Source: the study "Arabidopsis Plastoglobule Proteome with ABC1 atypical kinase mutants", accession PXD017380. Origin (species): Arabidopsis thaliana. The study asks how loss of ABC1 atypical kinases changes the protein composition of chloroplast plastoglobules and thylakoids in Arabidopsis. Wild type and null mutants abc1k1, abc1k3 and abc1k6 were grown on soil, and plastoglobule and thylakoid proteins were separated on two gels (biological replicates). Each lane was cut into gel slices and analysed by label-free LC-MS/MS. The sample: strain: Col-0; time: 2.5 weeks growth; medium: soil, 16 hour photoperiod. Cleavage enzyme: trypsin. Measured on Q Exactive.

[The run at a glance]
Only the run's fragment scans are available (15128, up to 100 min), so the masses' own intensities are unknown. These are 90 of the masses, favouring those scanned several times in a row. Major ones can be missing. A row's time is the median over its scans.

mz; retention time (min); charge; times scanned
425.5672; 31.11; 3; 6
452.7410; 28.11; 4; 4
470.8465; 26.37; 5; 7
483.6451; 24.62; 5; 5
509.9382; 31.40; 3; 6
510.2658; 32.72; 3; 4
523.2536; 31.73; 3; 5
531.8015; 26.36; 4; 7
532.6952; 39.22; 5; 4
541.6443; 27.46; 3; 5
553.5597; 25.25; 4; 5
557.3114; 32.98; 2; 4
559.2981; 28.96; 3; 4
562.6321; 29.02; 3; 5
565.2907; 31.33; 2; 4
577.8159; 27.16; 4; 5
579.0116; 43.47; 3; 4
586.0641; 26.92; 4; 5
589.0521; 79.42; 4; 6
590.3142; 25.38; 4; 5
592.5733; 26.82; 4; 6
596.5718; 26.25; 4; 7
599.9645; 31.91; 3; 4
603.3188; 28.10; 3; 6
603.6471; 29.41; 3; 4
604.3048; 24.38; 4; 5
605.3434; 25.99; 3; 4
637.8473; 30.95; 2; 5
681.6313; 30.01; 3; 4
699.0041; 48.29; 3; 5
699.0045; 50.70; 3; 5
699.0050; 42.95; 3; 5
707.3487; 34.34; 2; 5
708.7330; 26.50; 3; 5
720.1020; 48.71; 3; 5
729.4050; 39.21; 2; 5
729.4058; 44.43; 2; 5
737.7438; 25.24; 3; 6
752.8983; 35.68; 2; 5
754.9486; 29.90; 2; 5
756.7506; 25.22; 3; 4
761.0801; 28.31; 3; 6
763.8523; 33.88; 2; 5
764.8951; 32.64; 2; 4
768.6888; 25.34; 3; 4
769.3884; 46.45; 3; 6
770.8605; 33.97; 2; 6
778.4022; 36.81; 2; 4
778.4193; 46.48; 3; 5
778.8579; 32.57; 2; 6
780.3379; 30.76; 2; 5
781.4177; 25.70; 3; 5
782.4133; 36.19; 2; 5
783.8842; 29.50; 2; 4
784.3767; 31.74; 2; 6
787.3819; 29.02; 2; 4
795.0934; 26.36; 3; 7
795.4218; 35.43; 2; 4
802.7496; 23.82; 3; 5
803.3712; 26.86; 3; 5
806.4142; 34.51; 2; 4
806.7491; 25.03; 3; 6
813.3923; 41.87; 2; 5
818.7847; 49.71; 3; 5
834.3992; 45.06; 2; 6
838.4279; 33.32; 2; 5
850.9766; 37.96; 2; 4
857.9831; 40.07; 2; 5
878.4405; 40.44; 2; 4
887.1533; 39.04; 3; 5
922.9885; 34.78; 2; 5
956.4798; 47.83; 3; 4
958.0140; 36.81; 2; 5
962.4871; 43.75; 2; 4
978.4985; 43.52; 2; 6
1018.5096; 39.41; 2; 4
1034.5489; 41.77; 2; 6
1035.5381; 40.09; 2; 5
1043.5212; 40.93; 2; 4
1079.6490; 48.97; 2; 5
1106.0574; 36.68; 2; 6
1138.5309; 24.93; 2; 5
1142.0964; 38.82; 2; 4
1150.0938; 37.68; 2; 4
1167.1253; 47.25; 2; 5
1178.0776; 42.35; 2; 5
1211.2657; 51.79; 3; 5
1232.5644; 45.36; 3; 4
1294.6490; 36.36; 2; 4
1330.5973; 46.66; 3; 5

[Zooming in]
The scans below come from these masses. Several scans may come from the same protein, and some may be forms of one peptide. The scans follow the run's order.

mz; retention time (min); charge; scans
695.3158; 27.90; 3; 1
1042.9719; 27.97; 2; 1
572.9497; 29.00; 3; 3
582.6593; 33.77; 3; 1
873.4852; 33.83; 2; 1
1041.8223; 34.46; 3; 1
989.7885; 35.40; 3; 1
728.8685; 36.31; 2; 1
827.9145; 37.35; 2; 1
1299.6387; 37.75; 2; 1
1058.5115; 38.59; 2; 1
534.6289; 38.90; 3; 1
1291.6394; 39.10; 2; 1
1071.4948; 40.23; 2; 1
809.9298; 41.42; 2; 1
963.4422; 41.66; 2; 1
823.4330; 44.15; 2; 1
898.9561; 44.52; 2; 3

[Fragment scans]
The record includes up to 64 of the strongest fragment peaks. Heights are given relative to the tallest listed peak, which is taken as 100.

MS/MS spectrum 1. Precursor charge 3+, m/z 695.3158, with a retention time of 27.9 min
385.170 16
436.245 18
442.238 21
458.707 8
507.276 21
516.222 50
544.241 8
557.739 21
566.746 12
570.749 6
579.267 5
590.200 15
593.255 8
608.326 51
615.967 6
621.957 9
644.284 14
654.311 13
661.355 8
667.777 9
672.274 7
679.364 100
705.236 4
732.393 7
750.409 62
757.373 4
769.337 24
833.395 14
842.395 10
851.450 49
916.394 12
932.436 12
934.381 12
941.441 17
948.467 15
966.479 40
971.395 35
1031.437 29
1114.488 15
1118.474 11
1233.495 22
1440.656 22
Peak annotations: y4+ 436.245, y5+ +A 507.276, y6+ +T 608.326, y7+ +A 679.364, y8+ +A 750.409, y9+ +T 851.450, y10+ +D 966.479, y14+ 1440.656, y16++ +KD 842.395, y18++ +PT 941.441, b6+ 644.284, b9+ +PDD 971.395, b10+ +F 1118.474, b11+ +D 1233.495, b12++ +T 667.777, y7-H2O+ 661.355, y8-H2O+ 732.393, y10-H2O+ 948.467, y15-H2O++ 769.337, y16-H2O++ 833.395, y18-H2O++ 932.436, internal PTKDPD 654.311
Best hit: SDPTKDPDDFDTAATATTSK - 0.99

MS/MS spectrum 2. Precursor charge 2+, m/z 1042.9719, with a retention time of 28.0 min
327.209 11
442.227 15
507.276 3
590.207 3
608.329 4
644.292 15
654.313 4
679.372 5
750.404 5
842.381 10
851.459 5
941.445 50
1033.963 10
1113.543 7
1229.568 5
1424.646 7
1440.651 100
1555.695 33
Peak annotations: y5+ 507.276, y6+ +T 608.329, y7+ +A 679.372, y8+ +A 750.404, y9+ +T 851.459, y11+ +FD 1113.543, y14+ +PDD 1440.651, y15+ +D 1555.695, y16++ +K 842.381, y18++ +PT 941.445, b6+ 644.292, precursor-NH3++ 1033.963, internal PTKDPD 654.313
Best hit: SDPTKDPDDFDTAATATTSK selected as M+1 - 0.99

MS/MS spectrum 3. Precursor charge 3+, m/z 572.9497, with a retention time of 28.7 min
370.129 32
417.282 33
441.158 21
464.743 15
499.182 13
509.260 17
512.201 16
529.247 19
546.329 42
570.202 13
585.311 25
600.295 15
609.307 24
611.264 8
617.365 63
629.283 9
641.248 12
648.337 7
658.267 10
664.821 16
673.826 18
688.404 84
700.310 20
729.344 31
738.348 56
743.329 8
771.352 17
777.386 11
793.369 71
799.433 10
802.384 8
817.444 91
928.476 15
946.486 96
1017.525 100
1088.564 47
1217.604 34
Peak annotations: no assignments
Best hit: no reliable match

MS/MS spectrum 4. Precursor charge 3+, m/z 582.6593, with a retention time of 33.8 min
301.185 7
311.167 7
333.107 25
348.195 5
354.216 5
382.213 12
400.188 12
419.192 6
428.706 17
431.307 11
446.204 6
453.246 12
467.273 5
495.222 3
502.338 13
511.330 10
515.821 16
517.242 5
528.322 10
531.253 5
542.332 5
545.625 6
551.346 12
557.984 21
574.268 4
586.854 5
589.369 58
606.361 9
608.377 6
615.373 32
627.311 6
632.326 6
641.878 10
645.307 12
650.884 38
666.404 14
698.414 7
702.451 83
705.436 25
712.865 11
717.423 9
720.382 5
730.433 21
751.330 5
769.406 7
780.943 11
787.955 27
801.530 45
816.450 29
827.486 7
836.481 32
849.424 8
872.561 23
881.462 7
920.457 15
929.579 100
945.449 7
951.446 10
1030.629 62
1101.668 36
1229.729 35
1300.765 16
Peak annotations: y5+ 502.338, y6+ +S 589.369, y7+ +L 702.451, y8+ +V 801.530, y9+ +A 872.561, y10+ +G 929.579, y11+ +T 1030.629, y11++ 515.821, y12+ +A 1101.668, y12++ 551.346, y13++ +A 586.854, y14+ +G 1229.729, y14++ 615.373, y15+ +A 1300.765, y15++ 650.884, y17++ +M[+15.9949]L 780.943, y18++ +A 816.450, b4+ 446.204, b5+ +A 517.242, b6+ +G 574.268, b7+ +A 645.307, b11+ 945.449, y12-H2O++ 542.332, y14-H2O++ 606.361, y15-H2O++ 641.878, y16-H2O++ 698.414, b4-CH4SO+ 382.213, b5-CH4SO+ 453.246
Best hit: NAM[+15.9949]LAGAATGAVLSAVGKK - 0.99

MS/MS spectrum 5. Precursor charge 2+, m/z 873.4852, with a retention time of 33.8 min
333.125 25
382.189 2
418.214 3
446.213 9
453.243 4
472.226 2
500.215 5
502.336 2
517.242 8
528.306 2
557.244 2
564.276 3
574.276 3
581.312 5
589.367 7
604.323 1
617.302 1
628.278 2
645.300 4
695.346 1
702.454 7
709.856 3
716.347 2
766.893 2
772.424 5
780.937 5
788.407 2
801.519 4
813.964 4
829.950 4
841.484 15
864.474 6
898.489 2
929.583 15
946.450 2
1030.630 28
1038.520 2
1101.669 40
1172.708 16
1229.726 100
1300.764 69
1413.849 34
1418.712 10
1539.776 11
The same neutral mass as scan 4, in a different charge state and at about the same time. Shared peaks include that scan's y7+, y8+, y10+, y11+, y12+, y14+, y15+ and y17++.
Peak annotations: y5+ 502.336, y6+ +S 589.367, y7+ +L 702.454, y8+ +V 801.519, y10+ +GA 929.583, y11+ +T 1030.630, y12+ +A 1101.669, y13+ +A 1172.708, y14+ +G 1229.726, y15+ +A 1300.764, y16+ +L 1413.849, y17++ +M[+15.9949] 780.937, b3+ +NAM[+15.9949] 333.125, b4+ +L 446.213, b5+ +A 517.242, b6+ +G 574.276, b7+ +A 645.300, b8+ +A 716.347, y17-NH3++ 772.424, b5-NH3+ 500.215, b6-NH3+ 557.244, b7-NH3+ 628.278, a4+ 418.214, precursor-CH4SO++ 841.484, precursor-H2O++ 864.474
Best hit: NAM[+15.9949]LAGAATGAVLSAVGKK - 0.99

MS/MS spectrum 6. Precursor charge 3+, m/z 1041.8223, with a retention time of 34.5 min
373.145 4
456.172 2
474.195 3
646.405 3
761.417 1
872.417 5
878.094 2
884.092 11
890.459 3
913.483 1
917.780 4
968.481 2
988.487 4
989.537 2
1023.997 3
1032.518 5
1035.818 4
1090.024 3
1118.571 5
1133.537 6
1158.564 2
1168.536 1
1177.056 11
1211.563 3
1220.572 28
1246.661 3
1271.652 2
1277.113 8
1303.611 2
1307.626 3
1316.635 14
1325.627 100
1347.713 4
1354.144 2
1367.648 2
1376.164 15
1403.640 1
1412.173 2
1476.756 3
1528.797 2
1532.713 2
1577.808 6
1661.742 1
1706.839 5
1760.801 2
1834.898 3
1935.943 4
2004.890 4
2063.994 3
Peak annotations: y6+ 761.417, y7+ +E 890.459, y9+ +EV 1118.571, y10+ +K 1246.661, y11+ +T 1347.713, y12+ +E 1476.756, y13+ +T 1577.808, y14+ +E 1706.839, y15+ +Q 1834.898, y16+ +T 1935.943, y16++ 968.481, y17+ +Q 2063.994, y17++ 1032.518, y18++ +D 1090.024, y19++ +S 1133.537, y20++ +S 1177.056, y21++ +S 1220.572, y22++ +L 1277.113, y24++ +TP 1376.164, y17-NH3++ 1023.997, y20-NH3++ 1168.536, y21-H2O++ 1211.563, y23-H2O++ 1316.635, y24-NH3++ 1367.648, b5-H2O+ 456.172, precursor-H2O+++ 1035.818
Best hit: DDAATPLSSSDQTQETETKEVEDTIEKR - 0.99

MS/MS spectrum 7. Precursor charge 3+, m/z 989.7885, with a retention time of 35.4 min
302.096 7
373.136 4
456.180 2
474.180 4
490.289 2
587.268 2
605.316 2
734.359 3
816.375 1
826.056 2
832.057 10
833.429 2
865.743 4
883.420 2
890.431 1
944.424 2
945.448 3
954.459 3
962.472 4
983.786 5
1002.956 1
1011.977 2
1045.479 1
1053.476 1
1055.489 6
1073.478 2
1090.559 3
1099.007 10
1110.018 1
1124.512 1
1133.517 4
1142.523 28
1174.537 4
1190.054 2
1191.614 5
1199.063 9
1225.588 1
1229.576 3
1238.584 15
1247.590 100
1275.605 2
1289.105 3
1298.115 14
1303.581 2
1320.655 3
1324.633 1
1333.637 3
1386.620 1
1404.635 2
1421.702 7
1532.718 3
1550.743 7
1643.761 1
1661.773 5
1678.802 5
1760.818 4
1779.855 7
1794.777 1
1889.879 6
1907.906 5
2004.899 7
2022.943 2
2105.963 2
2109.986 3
Compared with scan 6, this peptide measures about 156.10 Da lighter. Moved by the same mass: scan 6's y6+ to 605.316 (y5+ here), y7+ to 734.359 (y6+ here), y9+ to 962.472 (y8+ here), y10+ to 1090.559 (y9+ here), y11+ to 1191.614 (y10+ here).
Peak annotations: y4+ 490.289, y5+ +D 605.316, y6+ +E 734.359, y7+ +V 833.429, y8+ +E 962.472, y9+ +K 1090.559, y10+ +T 1191.614, y11+ +E 1320.655, y12+ +T 1421.702, y13+ +E 1550.743, y14+ +Q 1678.802, y15+ +T 1779.855, y15++ 890.431, y16+ +Q 1907.906, y16++ 954.459, y17+ +D 2022.943, y17++ 1011.977, y18+ +S 2109.986, y18++ 1055.489, y19++ +S 1099.007, y20++ +S 1142.523, y21++ +L 1199.063, y22++ +P 1247.590, y23++ +T 1298.115, y24++ +A 1333.637, b3+ +DDA 302.096, b4+ +A 373.136, b5+ +T 474.180, y8-NH3+ 945.448, y14-NH3+ 1661.773, y20-H2O++ 1133.517, y21-H2O++ 1190.054, y22-H2O++ 1238.584, y23-H2O++ 1289.105, y24-H2O++ 1324.633, precursor-H2O+++ 983.786, internal PLSSSD 587.268
Best hit: DDAATPLSSSDQTQETETKEVEDTIEK - 0.99

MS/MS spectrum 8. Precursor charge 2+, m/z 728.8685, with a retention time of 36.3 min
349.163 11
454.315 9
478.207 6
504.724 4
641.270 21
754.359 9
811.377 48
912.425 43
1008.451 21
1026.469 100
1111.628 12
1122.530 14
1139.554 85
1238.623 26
Peak annotations: y3+ +E[+14.0157]C[+57.0215]R 478.207, y4+ +Y 641.270, y5+ +I 754.359, y6+ +G 811.377, y7+ +T 912.425, y8+ +N 1026.469, y9+ +L 1139.554, y10+ +V 1238.623, y8-H2O+ 1008.451, y9-NH3+ 1122.530
Best hit: FAVLNTGIYE[+14.0157]C[+57.0215]R - 0.70 or FAVLNTGIYEC[+57.0215]R[+14.0157] - 0.15
Same sequence; the site is what is uncertain.

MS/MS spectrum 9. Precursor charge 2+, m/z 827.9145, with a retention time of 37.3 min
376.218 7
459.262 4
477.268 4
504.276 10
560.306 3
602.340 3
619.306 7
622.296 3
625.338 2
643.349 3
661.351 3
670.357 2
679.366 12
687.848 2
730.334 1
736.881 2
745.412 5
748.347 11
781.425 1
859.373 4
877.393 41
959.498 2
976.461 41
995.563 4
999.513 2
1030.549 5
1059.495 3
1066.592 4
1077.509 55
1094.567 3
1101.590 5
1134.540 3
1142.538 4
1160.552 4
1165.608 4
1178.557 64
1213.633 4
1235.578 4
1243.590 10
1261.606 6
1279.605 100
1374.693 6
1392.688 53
Peak annotations: y4+ 504.276, y5+ +D 619.306, y6+ +E 748.347, y7+ +E 877.393, y8+ +V 976.461, y9+ +T 1077.509, y10+ +T 1178.557, y11+ +T 1279.605, y12+ +L 1392.688, b4+ 477.268, b6+ +TT 679.366, y6-H2O+ 730.334, y7-H2O+ 859.373, y9-H2O+ 1059.495, y10-H2O+ 1160.552, y12-H2O++ 687.848, b4-H2O+ 459.262, b5-H2O+ 560.306, b6-H2O+ 661.351
Best hit: VYLTTTVEEDLDTR - 0.99

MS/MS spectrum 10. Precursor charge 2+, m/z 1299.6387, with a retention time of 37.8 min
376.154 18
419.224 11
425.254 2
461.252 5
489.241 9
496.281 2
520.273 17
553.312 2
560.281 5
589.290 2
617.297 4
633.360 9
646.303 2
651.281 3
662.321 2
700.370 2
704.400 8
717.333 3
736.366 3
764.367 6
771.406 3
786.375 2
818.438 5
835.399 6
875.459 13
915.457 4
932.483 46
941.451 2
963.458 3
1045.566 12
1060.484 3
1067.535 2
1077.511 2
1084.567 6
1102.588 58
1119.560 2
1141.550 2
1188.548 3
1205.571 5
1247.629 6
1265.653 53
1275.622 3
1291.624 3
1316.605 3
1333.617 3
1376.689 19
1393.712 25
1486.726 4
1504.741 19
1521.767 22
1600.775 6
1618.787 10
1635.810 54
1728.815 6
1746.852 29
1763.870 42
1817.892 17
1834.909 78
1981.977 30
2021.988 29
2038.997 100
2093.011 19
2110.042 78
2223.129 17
Peak annotations: y4+ 419.224, y5+ +T 520.273, y6+ +L 633.360, y7+ +A 704.400, y8+ +N 818.438, y9+ +G 875.459, y10+ +G 932.483, y11+ +L 1045.566, y12+ +G 1102.588, y13+ +Y 1265.653, y14+ +Q 1393.712, y15+ +Q 1521.767, y16+ +N 1635.810, y17+ +Q 1763.870, y18+ +A 1834.909, y19+ +F 1981.977, y20+ +G 2038.997, y21+ +A 2110.042, y22+ +I 2223.129, b3+ +M[+15.9949]VE 376.154, b4+ +I 489.241, b5+ +A 560.281, b6+ +G 617.297, b7+ +F 764.367, b8+ +A 835.399, b9+ +Q 963.458, b10+ +N 1077.511, b11+ +Q 1205.571, b12+ +Q 1333.617, y10-NH3+ 915.457, y12-H2O+ 1084.567, y13-H2O+ 1247.629, y14-NH3+ 1376.689, y15-NH3+ 1504.741, y16-NH3+ 1618.787, y17-NH3+ 1746.852, y18-NH3+ 1817.892, y20-NH3+ 2021.988, y21-NH3+ 2093.011, b5-CH4SO+ 496.281, b7-CH4SO+ 700.370, b8-CH4SO+ 771.406, b10-NH3+ 1060.484, b11-NH3+ 1188.548, b12-NH3+ 1316.605, a7+ 736.366
Best hit: M[+15.9949]VEIAGFAQNQQYGLGGNALTSGQK - 0.99

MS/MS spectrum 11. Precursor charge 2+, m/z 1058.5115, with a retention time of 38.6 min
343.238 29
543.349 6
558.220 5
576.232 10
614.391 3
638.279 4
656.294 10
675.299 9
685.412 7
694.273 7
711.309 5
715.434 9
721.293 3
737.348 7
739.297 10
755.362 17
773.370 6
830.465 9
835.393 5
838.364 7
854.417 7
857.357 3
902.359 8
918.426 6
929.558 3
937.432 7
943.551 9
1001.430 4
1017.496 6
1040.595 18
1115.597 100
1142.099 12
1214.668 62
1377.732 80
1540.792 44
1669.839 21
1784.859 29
Peak annotations: y3+ +PVK 343.238, y5+ +TV 543.349, y6+ +A 614.391, y7+ +T 715.434, y8+ +D 830.465, y9+ +I 943.551, y11+ +GD 1115.597, y12+ +V 1214.668, y13+ +Y 1377.732, y14+ +Y 1540.792, y15+ +E 1669.839, y16+ +D 1784.859, b5+ 576.232, b6+ +Y 739.297, b7+ +Y 902.359, b8+ +V 1001.430, b5-H2O+ 558.220, b6-CH4SO+ 675.299, b6-H2O+ 721.293, b7-CH4SO+ 838.364, b8-CH4SO+ 937.432
Best hit: AM[+15.9949]LDEYYVGDIDTATVPVK - 0.99

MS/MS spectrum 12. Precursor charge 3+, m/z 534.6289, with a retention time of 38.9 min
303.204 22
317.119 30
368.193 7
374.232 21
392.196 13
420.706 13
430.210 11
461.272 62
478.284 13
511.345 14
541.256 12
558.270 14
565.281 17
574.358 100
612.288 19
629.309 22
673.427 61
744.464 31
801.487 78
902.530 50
Peak annotations: y3+ +VGK 303.204, y5+ +SA 461.272, y6+ +L 574.358, y7+ +V 673.427, y8+ +A 744.464, y9+ +G 801.487, y10+ +T 902.530, b4+ 430.210, b6+ +AG 558.270, b7+ +A 629.309, y11-H2O++ 478.284, b7-NH3+ 612.288
Best hit: NAMLAGAATGAVLSAVGK - 0.99

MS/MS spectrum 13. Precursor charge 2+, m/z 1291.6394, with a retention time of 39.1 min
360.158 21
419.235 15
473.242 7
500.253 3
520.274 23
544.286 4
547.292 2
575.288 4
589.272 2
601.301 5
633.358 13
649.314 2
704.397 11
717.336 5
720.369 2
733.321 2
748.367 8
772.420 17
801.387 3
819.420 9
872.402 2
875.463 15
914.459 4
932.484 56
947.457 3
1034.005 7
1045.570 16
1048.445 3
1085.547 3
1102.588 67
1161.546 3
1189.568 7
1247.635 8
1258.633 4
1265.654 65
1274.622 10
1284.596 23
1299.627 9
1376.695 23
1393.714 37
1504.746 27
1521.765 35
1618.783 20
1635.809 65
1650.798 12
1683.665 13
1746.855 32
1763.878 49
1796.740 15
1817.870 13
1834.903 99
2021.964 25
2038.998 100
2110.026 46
Compared with scan 10, the neutral mass is about 16.00 Da lighter. The peaks in common include that scan's y13+, y14+, y15+, y16+, y17+, y18+, y20+ and y21+. Moved by the same mass: scan 10's b3+ to 360.158, b4+ to 473.242, b5+ to 544.286, b6+ to 601.301, b7+ to 748.367.
Peak annotations: y5+ 520.274, y6+ +L 633.358, y7+ +A 704.397, y9+ +GN 875.463, y10+ +G 932.484, y11+ +L 1045.570, y12+ +G 1102.588, y13+ +Y 1265.654, y14+ +Q 1393.714, y15+ +Q 1521.765, y16+ +N 1635.809, y17+ +Q 1763.878, y18+ +A 1834.903, y20+ +GF 2038.998, y21+ +A 2110.026, b3+ +MVE 360.158, b4+ +I 473.242, b5+ +A 544.286, b6+ +G 601.301, b7+ +F 748.367, b8+ +A 819.420, b9+ +Q 947.457, b11+ +NQ 1189.568, b15+ 1650.798, y10-H2O+ 914.459, y12-NH3+ 1085.547, y13-H2O+ 1247.635, y14-NH3+ 1376.695, y15-NH3+ 1504.746, y16-NH3+ 1618.783, y18-NH3+ 1817.870, y20-NH3+ 2021.964, b8-H2O+ 801.387, b12-H2O+ 1299.627, b17-H2O+ 1746.855
Best hit: MVEIAGFAQNQQYGLGGNALTSGQK - 0.99

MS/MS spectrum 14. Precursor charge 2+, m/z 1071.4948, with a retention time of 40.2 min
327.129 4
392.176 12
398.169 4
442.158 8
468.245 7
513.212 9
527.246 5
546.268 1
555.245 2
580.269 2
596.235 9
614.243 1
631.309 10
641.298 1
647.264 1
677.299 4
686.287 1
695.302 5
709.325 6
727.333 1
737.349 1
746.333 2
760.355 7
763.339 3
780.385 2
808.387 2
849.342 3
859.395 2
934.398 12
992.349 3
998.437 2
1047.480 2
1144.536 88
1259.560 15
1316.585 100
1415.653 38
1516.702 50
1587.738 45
Peak annotations: y4+ 468.245, y5+ +Y 631.309, y6+ +E 760.355, y7+ +C[+71.0371] 934.398, y8+ +L 1047.480, y9+ +P 1144.536, y10+ +D 1259.560, y11+ +G 1316.585, y12+ +V 1415.653, y13+ +T 1516.702, y14+ +A 1587.738, b4+ 555.245, b6+ +AT 727.333, b6-H2O+ 709.325, b7-H2O+ 808.387, a4+ 527.246, internal YYA 398.169, internal DYY 442.158, internal PLC[+71.0371]EY 677.299
Best hit: IDYYATVGDPLC[+71.0371]EYSYAK - 0.90

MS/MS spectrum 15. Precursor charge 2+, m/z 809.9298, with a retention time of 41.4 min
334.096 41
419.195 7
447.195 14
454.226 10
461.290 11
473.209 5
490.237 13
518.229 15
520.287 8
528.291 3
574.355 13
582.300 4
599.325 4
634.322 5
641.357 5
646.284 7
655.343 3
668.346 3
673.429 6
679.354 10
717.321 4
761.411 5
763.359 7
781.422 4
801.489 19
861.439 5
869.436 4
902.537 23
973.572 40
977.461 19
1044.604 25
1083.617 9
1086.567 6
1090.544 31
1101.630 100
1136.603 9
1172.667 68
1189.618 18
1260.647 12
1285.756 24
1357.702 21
Against scan 12, this peptide measures about 16.98 Da heavier. Shared peaks include that scan's y6+, y7+, y9+ and y10+. Shifted by that mass: scan 12's b4+ to 447.195, b7+ to 646.284.
Peak annotations: y6+ 574.355, y7+ +V 673.429, y9+ +GA 801.489, y10+ +T 902.537, y11+ +A 973.572, y12+ +A 1044.604, y13+ +G 1101.630, y14+ +A 1172.667, y15+ +L 1285.756, b4+ 447.195, b5+ +A 518.229, b7+ +GA 646.284, b8+ +A 717.321, y13-H2O+ 1083.617, a4+ 419.195, a5+ 490.237
Best hit: N[+0.9840]AM[+15.9949]LAGAATGAVLSAVGK - 0.95

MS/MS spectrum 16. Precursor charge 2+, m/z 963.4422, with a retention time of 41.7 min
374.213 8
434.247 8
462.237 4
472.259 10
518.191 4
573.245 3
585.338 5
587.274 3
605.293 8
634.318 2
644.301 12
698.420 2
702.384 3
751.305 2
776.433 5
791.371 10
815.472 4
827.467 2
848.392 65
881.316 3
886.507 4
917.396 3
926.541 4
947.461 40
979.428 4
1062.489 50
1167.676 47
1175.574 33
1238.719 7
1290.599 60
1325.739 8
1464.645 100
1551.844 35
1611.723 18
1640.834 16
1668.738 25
Peak annotations: y6+ 644.301, y7+ +F 791.371, y8+ +G 848.392, y9+ +V 947.461, y10+ +D 1062.489, y11+ +L 1175.574, y12+ +D 1290.599, y13+ +C[+71.0371] 1464.645, y14+ +F 1611.723, y15+ +G 1668.738, b5+ 462.237, b7+ +C[+71.0371]D 751.305, b9+ +LD 979.428, internal C[+71.0371]DLD 518.191
Best hit: SGLGFC[+71.0371]DLDVGFGDEAPR - 0.90

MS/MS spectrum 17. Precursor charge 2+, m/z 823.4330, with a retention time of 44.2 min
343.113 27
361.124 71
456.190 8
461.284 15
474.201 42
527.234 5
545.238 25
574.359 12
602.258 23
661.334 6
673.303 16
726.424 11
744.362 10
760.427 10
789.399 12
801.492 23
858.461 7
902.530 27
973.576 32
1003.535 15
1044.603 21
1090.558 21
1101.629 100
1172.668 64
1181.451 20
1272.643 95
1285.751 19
Against scan 15, the neutral mass is about 27.01 Da heavier. Recurring here: that scan's y6+, y9+, y10+, y11+, y12+, y13+, y14+ and y15+. Shifted by that mass: that scan's b4+ to 474.201, b5+ to 545.238, b7+ to 673.303.
Peak annotations: y6+ 574.359, y9+ +GAV 801.492, y10+ +T 902.530, y11+ +A 973.576, y12+ +A 1044.603, y13+ +G 1101.629, y14+ +A 1172.668, y15+ +L 1285.751, b3+ +[+27.9949]-NAM[+15.9949] 361.124, b4+ +L 474.201, b5+ +A 545.238, b6+ +G 602.258, b7+ +A 673.303, b14+ 1272.643, b3-H2O+ 343.113, b4-H2O+ 456.190, b5-H2O+ 527.234
Best hit: [+27.9949]-NAM[+15.9949]LAGAATGAVLSAVGK - 0.90

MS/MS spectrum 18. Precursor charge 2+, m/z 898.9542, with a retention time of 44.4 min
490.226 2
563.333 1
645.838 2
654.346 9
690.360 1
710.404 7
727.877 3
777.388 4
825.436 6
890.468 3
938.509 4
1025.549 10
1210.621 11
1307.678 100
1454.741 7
Peak annotations: y5+ 563.333, y6+ +F 710.404, y7+ +D 825.436, y8+ +I 938.509, y9+ +S 1025.549, y11+ +GQ 1210.621, y12+ +P 1307.678, y12++ 654.346, y13+ +F 1454.741, y13++ 727.877, b4+ 490.226, y12-NH3++ 645.838
Best hit: VDQFPGQSIDFFGALR - 0.99

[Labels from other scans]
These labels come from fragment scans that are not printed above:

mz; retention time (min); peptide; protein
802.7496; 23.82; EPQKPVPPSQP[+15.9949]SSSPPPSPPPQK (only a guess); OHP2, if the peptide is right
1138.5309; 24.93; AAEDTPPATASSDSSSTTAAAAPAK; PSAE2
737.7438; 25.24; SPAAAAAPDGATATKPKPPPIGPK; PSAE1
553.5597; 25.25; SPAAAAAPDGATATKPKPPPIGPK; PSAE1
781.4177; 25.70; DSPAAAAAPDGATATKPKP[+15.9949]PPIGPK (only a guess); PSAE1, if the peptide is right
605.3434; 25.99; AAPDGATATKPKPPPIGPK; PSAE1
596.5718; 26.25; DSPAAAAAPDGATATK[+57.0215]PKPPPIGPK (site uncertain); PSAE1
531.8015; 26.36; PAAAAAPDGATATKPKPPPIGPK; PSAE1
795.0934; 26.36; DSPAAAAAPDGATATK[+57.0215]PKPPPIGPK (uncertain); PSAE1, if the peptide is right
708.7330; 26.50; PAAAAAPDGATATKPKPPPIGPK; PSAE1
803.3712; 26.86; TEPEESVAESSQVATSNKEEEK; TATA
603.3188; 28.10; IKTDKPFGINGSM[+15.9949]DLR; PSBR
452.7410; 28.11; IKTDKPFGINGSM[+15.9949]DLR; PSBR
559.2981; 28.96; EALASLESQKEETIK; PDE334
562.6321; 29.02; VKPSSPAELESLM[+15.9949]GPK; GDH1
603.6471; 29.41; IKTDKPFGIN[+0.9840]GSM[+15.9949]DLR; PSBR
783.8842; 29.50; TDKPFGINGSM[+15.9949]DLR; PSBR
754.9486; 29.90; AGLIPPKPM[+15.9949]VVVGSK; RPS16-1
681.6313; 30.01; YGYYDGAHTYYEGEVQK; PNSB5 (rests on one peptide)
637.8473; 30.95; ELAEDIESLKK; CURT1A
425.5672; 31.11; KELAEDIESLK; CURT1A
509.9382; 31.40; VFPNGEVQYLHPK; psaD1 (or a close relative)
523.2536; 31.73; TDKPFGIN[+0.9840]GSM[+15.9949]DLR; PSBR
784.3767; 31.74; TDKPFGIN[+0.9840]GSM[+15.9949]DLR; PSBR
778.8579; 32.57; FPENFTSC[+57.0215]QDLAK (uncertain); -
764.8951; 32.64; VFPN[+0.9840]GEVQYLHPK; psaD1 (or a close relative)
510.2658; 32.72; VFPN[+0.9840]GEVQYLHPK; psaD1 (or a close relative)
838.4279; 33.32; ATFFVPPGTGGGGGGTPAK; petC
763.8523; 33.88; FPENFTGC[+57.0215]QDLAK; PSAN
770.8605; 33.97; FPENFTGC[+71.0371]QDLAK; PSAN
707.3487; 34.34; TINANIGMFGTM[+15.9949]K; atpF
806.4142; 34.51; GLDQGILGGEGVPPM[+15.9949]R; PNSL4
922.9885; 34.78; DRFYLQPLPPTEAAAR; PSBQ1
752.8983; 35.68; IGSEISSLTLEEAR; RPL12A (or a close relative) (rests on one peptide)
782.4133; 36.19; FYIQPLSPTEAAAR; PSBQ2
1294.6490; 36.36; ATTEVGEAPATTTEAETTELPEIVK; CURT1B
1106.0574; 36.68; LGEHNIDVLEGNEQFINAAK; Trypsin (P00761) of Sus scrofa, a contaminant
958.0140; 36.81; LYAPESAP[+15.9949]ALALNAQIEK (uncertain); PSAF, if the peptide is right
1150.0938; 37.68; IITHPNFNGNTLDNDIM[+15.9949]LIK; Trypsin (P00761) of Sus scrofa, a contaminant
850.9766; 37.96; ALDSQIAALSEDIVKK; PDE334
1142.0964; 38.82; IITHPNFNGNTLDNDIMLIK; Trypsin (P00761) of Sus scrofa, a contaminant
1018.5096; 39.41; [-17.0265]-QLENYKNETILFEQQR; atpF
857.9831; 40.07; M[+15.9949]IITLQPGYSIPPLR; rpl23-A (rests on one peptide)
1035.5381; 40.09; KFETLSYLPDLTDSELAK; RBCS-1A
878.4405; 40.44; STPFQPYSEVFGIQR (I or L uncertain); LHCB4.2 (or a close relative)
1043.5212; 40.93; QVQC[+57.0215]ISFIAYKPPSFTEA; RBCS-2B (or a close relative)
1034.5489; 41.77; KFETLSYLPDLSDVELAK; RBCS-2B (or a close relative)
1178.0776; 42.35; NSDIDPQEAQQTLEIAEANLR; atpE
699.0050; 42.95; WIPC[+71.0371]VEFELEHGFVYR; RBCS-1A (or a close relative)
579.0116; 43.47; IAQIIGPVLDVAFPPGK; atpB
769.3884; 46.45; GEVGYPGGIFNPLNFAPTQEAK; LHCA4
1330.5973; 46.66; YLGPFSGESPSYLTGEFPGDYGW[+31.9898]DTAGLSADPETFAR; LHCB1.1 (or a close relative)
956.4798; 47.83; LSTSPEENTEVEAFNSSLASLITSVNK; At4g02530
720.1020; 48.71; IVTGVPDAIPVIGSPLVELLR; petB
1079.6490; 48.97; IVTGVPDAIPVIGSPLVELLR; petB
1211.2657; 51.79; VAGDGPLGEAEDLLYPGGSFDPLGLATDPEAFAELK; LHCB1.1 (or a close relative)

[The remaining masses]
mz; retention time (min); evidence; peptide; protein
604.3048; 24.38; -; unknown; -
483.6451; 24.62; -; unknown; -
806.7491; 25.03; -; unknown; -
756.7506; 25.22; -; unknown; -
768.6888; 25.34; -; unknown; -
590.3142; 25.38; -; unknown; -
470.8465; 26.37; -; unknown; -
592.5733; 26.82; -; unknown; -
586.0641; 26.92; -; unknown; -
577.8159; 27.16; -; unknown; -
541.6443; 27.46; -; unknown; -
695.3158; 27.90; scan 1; SDPTKDPDDFDTAATATTSK; OEP7
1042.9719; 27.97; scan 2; SDPTKDPDDFDTAATATTSK selected as M+1; OEP7
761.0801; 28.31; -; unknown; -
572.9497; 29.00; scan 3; unknown; -
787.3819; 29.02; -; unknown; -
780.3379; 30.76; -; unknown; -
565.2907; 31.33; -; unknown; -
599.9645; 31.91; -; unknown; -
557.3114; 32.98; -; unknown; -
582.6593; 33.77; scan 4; NAM[+15.9949]LAGAATGAVLSAVGKK; OEP161
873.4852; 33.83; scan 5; NAM[+15.9949]LAGAATGAVLSAVGKK; OEP161
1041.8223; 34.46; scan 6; DDAATPLSSSDQTQETETKEVEDTIEKR; hypothetical protein (A0A178W6Q7)
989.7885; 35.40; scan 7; DDAATPLSSSDQTQETETKEVEDTIEK; hypothetical protein (A0A178W6Q7)
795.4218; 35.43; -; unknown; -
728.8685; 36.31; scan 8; FAVLNTGIYE[+14.0157]C[+57.0215]R (site uncertain); hypothetical protein (A0A178W6Q7)
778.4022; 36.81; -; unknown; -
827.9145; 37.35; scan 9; VYLTTTVEEDLDTR; F13G24.260
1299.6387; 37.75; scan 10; M[+15.9949]VEIAGFAQNQQYGLGGNALTSGQK; hypothetical protein (A0A178W6Q7)
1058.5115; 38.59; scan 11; AM[+15.9949]LDEYYVGDIDTATVPVK; CYTB5-D
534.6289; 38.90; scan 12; NAMLAGAATGAVLSAVGK; OEP161
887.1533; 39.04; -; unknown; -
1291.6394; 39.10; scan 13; MVEIAGFAQNQQYGLGGNALTSGQK; hypothetical protein (A0A178W6Q7)
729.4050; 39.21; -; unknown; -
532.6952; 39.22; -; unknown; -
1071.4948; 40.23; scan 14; IDYYATVGDPLC[+71.0371]EYSYAK; PNSL4
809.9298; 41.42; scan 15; N[+0.9840]AM[+15.9949]LAGAATGAVLSAVGK; OEP161
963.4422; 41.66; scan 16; SGLGFC[+71.0371]DLDVGFGDEAPR; PNSL4
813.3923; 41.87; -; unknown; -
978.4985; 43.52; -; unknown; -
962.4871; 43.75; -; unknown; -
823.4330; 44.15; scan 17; [+27.9949]-NAM[+15.9949]LAGAATGAVLSAVGK; OEP161
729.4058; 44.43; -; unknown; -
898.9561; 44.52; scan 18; VDQFPGQSIDFFGALR; RCA
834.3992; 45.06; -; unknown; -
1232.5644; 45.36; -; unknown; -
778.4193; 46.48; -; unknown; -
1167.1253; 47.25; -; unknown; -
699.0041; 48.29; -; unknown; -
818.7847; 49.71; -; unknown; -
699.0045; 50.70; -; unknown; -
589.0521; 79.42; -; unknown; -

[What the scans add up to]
- Scans 4, 5, 12, 15 and 17: 2 peptides of Outer envelope pore protein 16-1, chloroplastic (OEP161, Q9ZV24). These scans cover residues 102-120 of its 148 residues.
- Scans 6, 7, 8, 10 and 13: 4 peptides of hypothetical protein (AXX17_At1g48980, A0A178W6Q7). These scans cover residues 59-86, 92-103 and 149-173 of its 195 residues.
- Scans 14 and 16: 2 peptides of Photosynthetic NDH subunit of lumenal location 4, chloroplastic (PNSL4, Q9SCY3). These scans cover residues 76-111 of its 217 residues.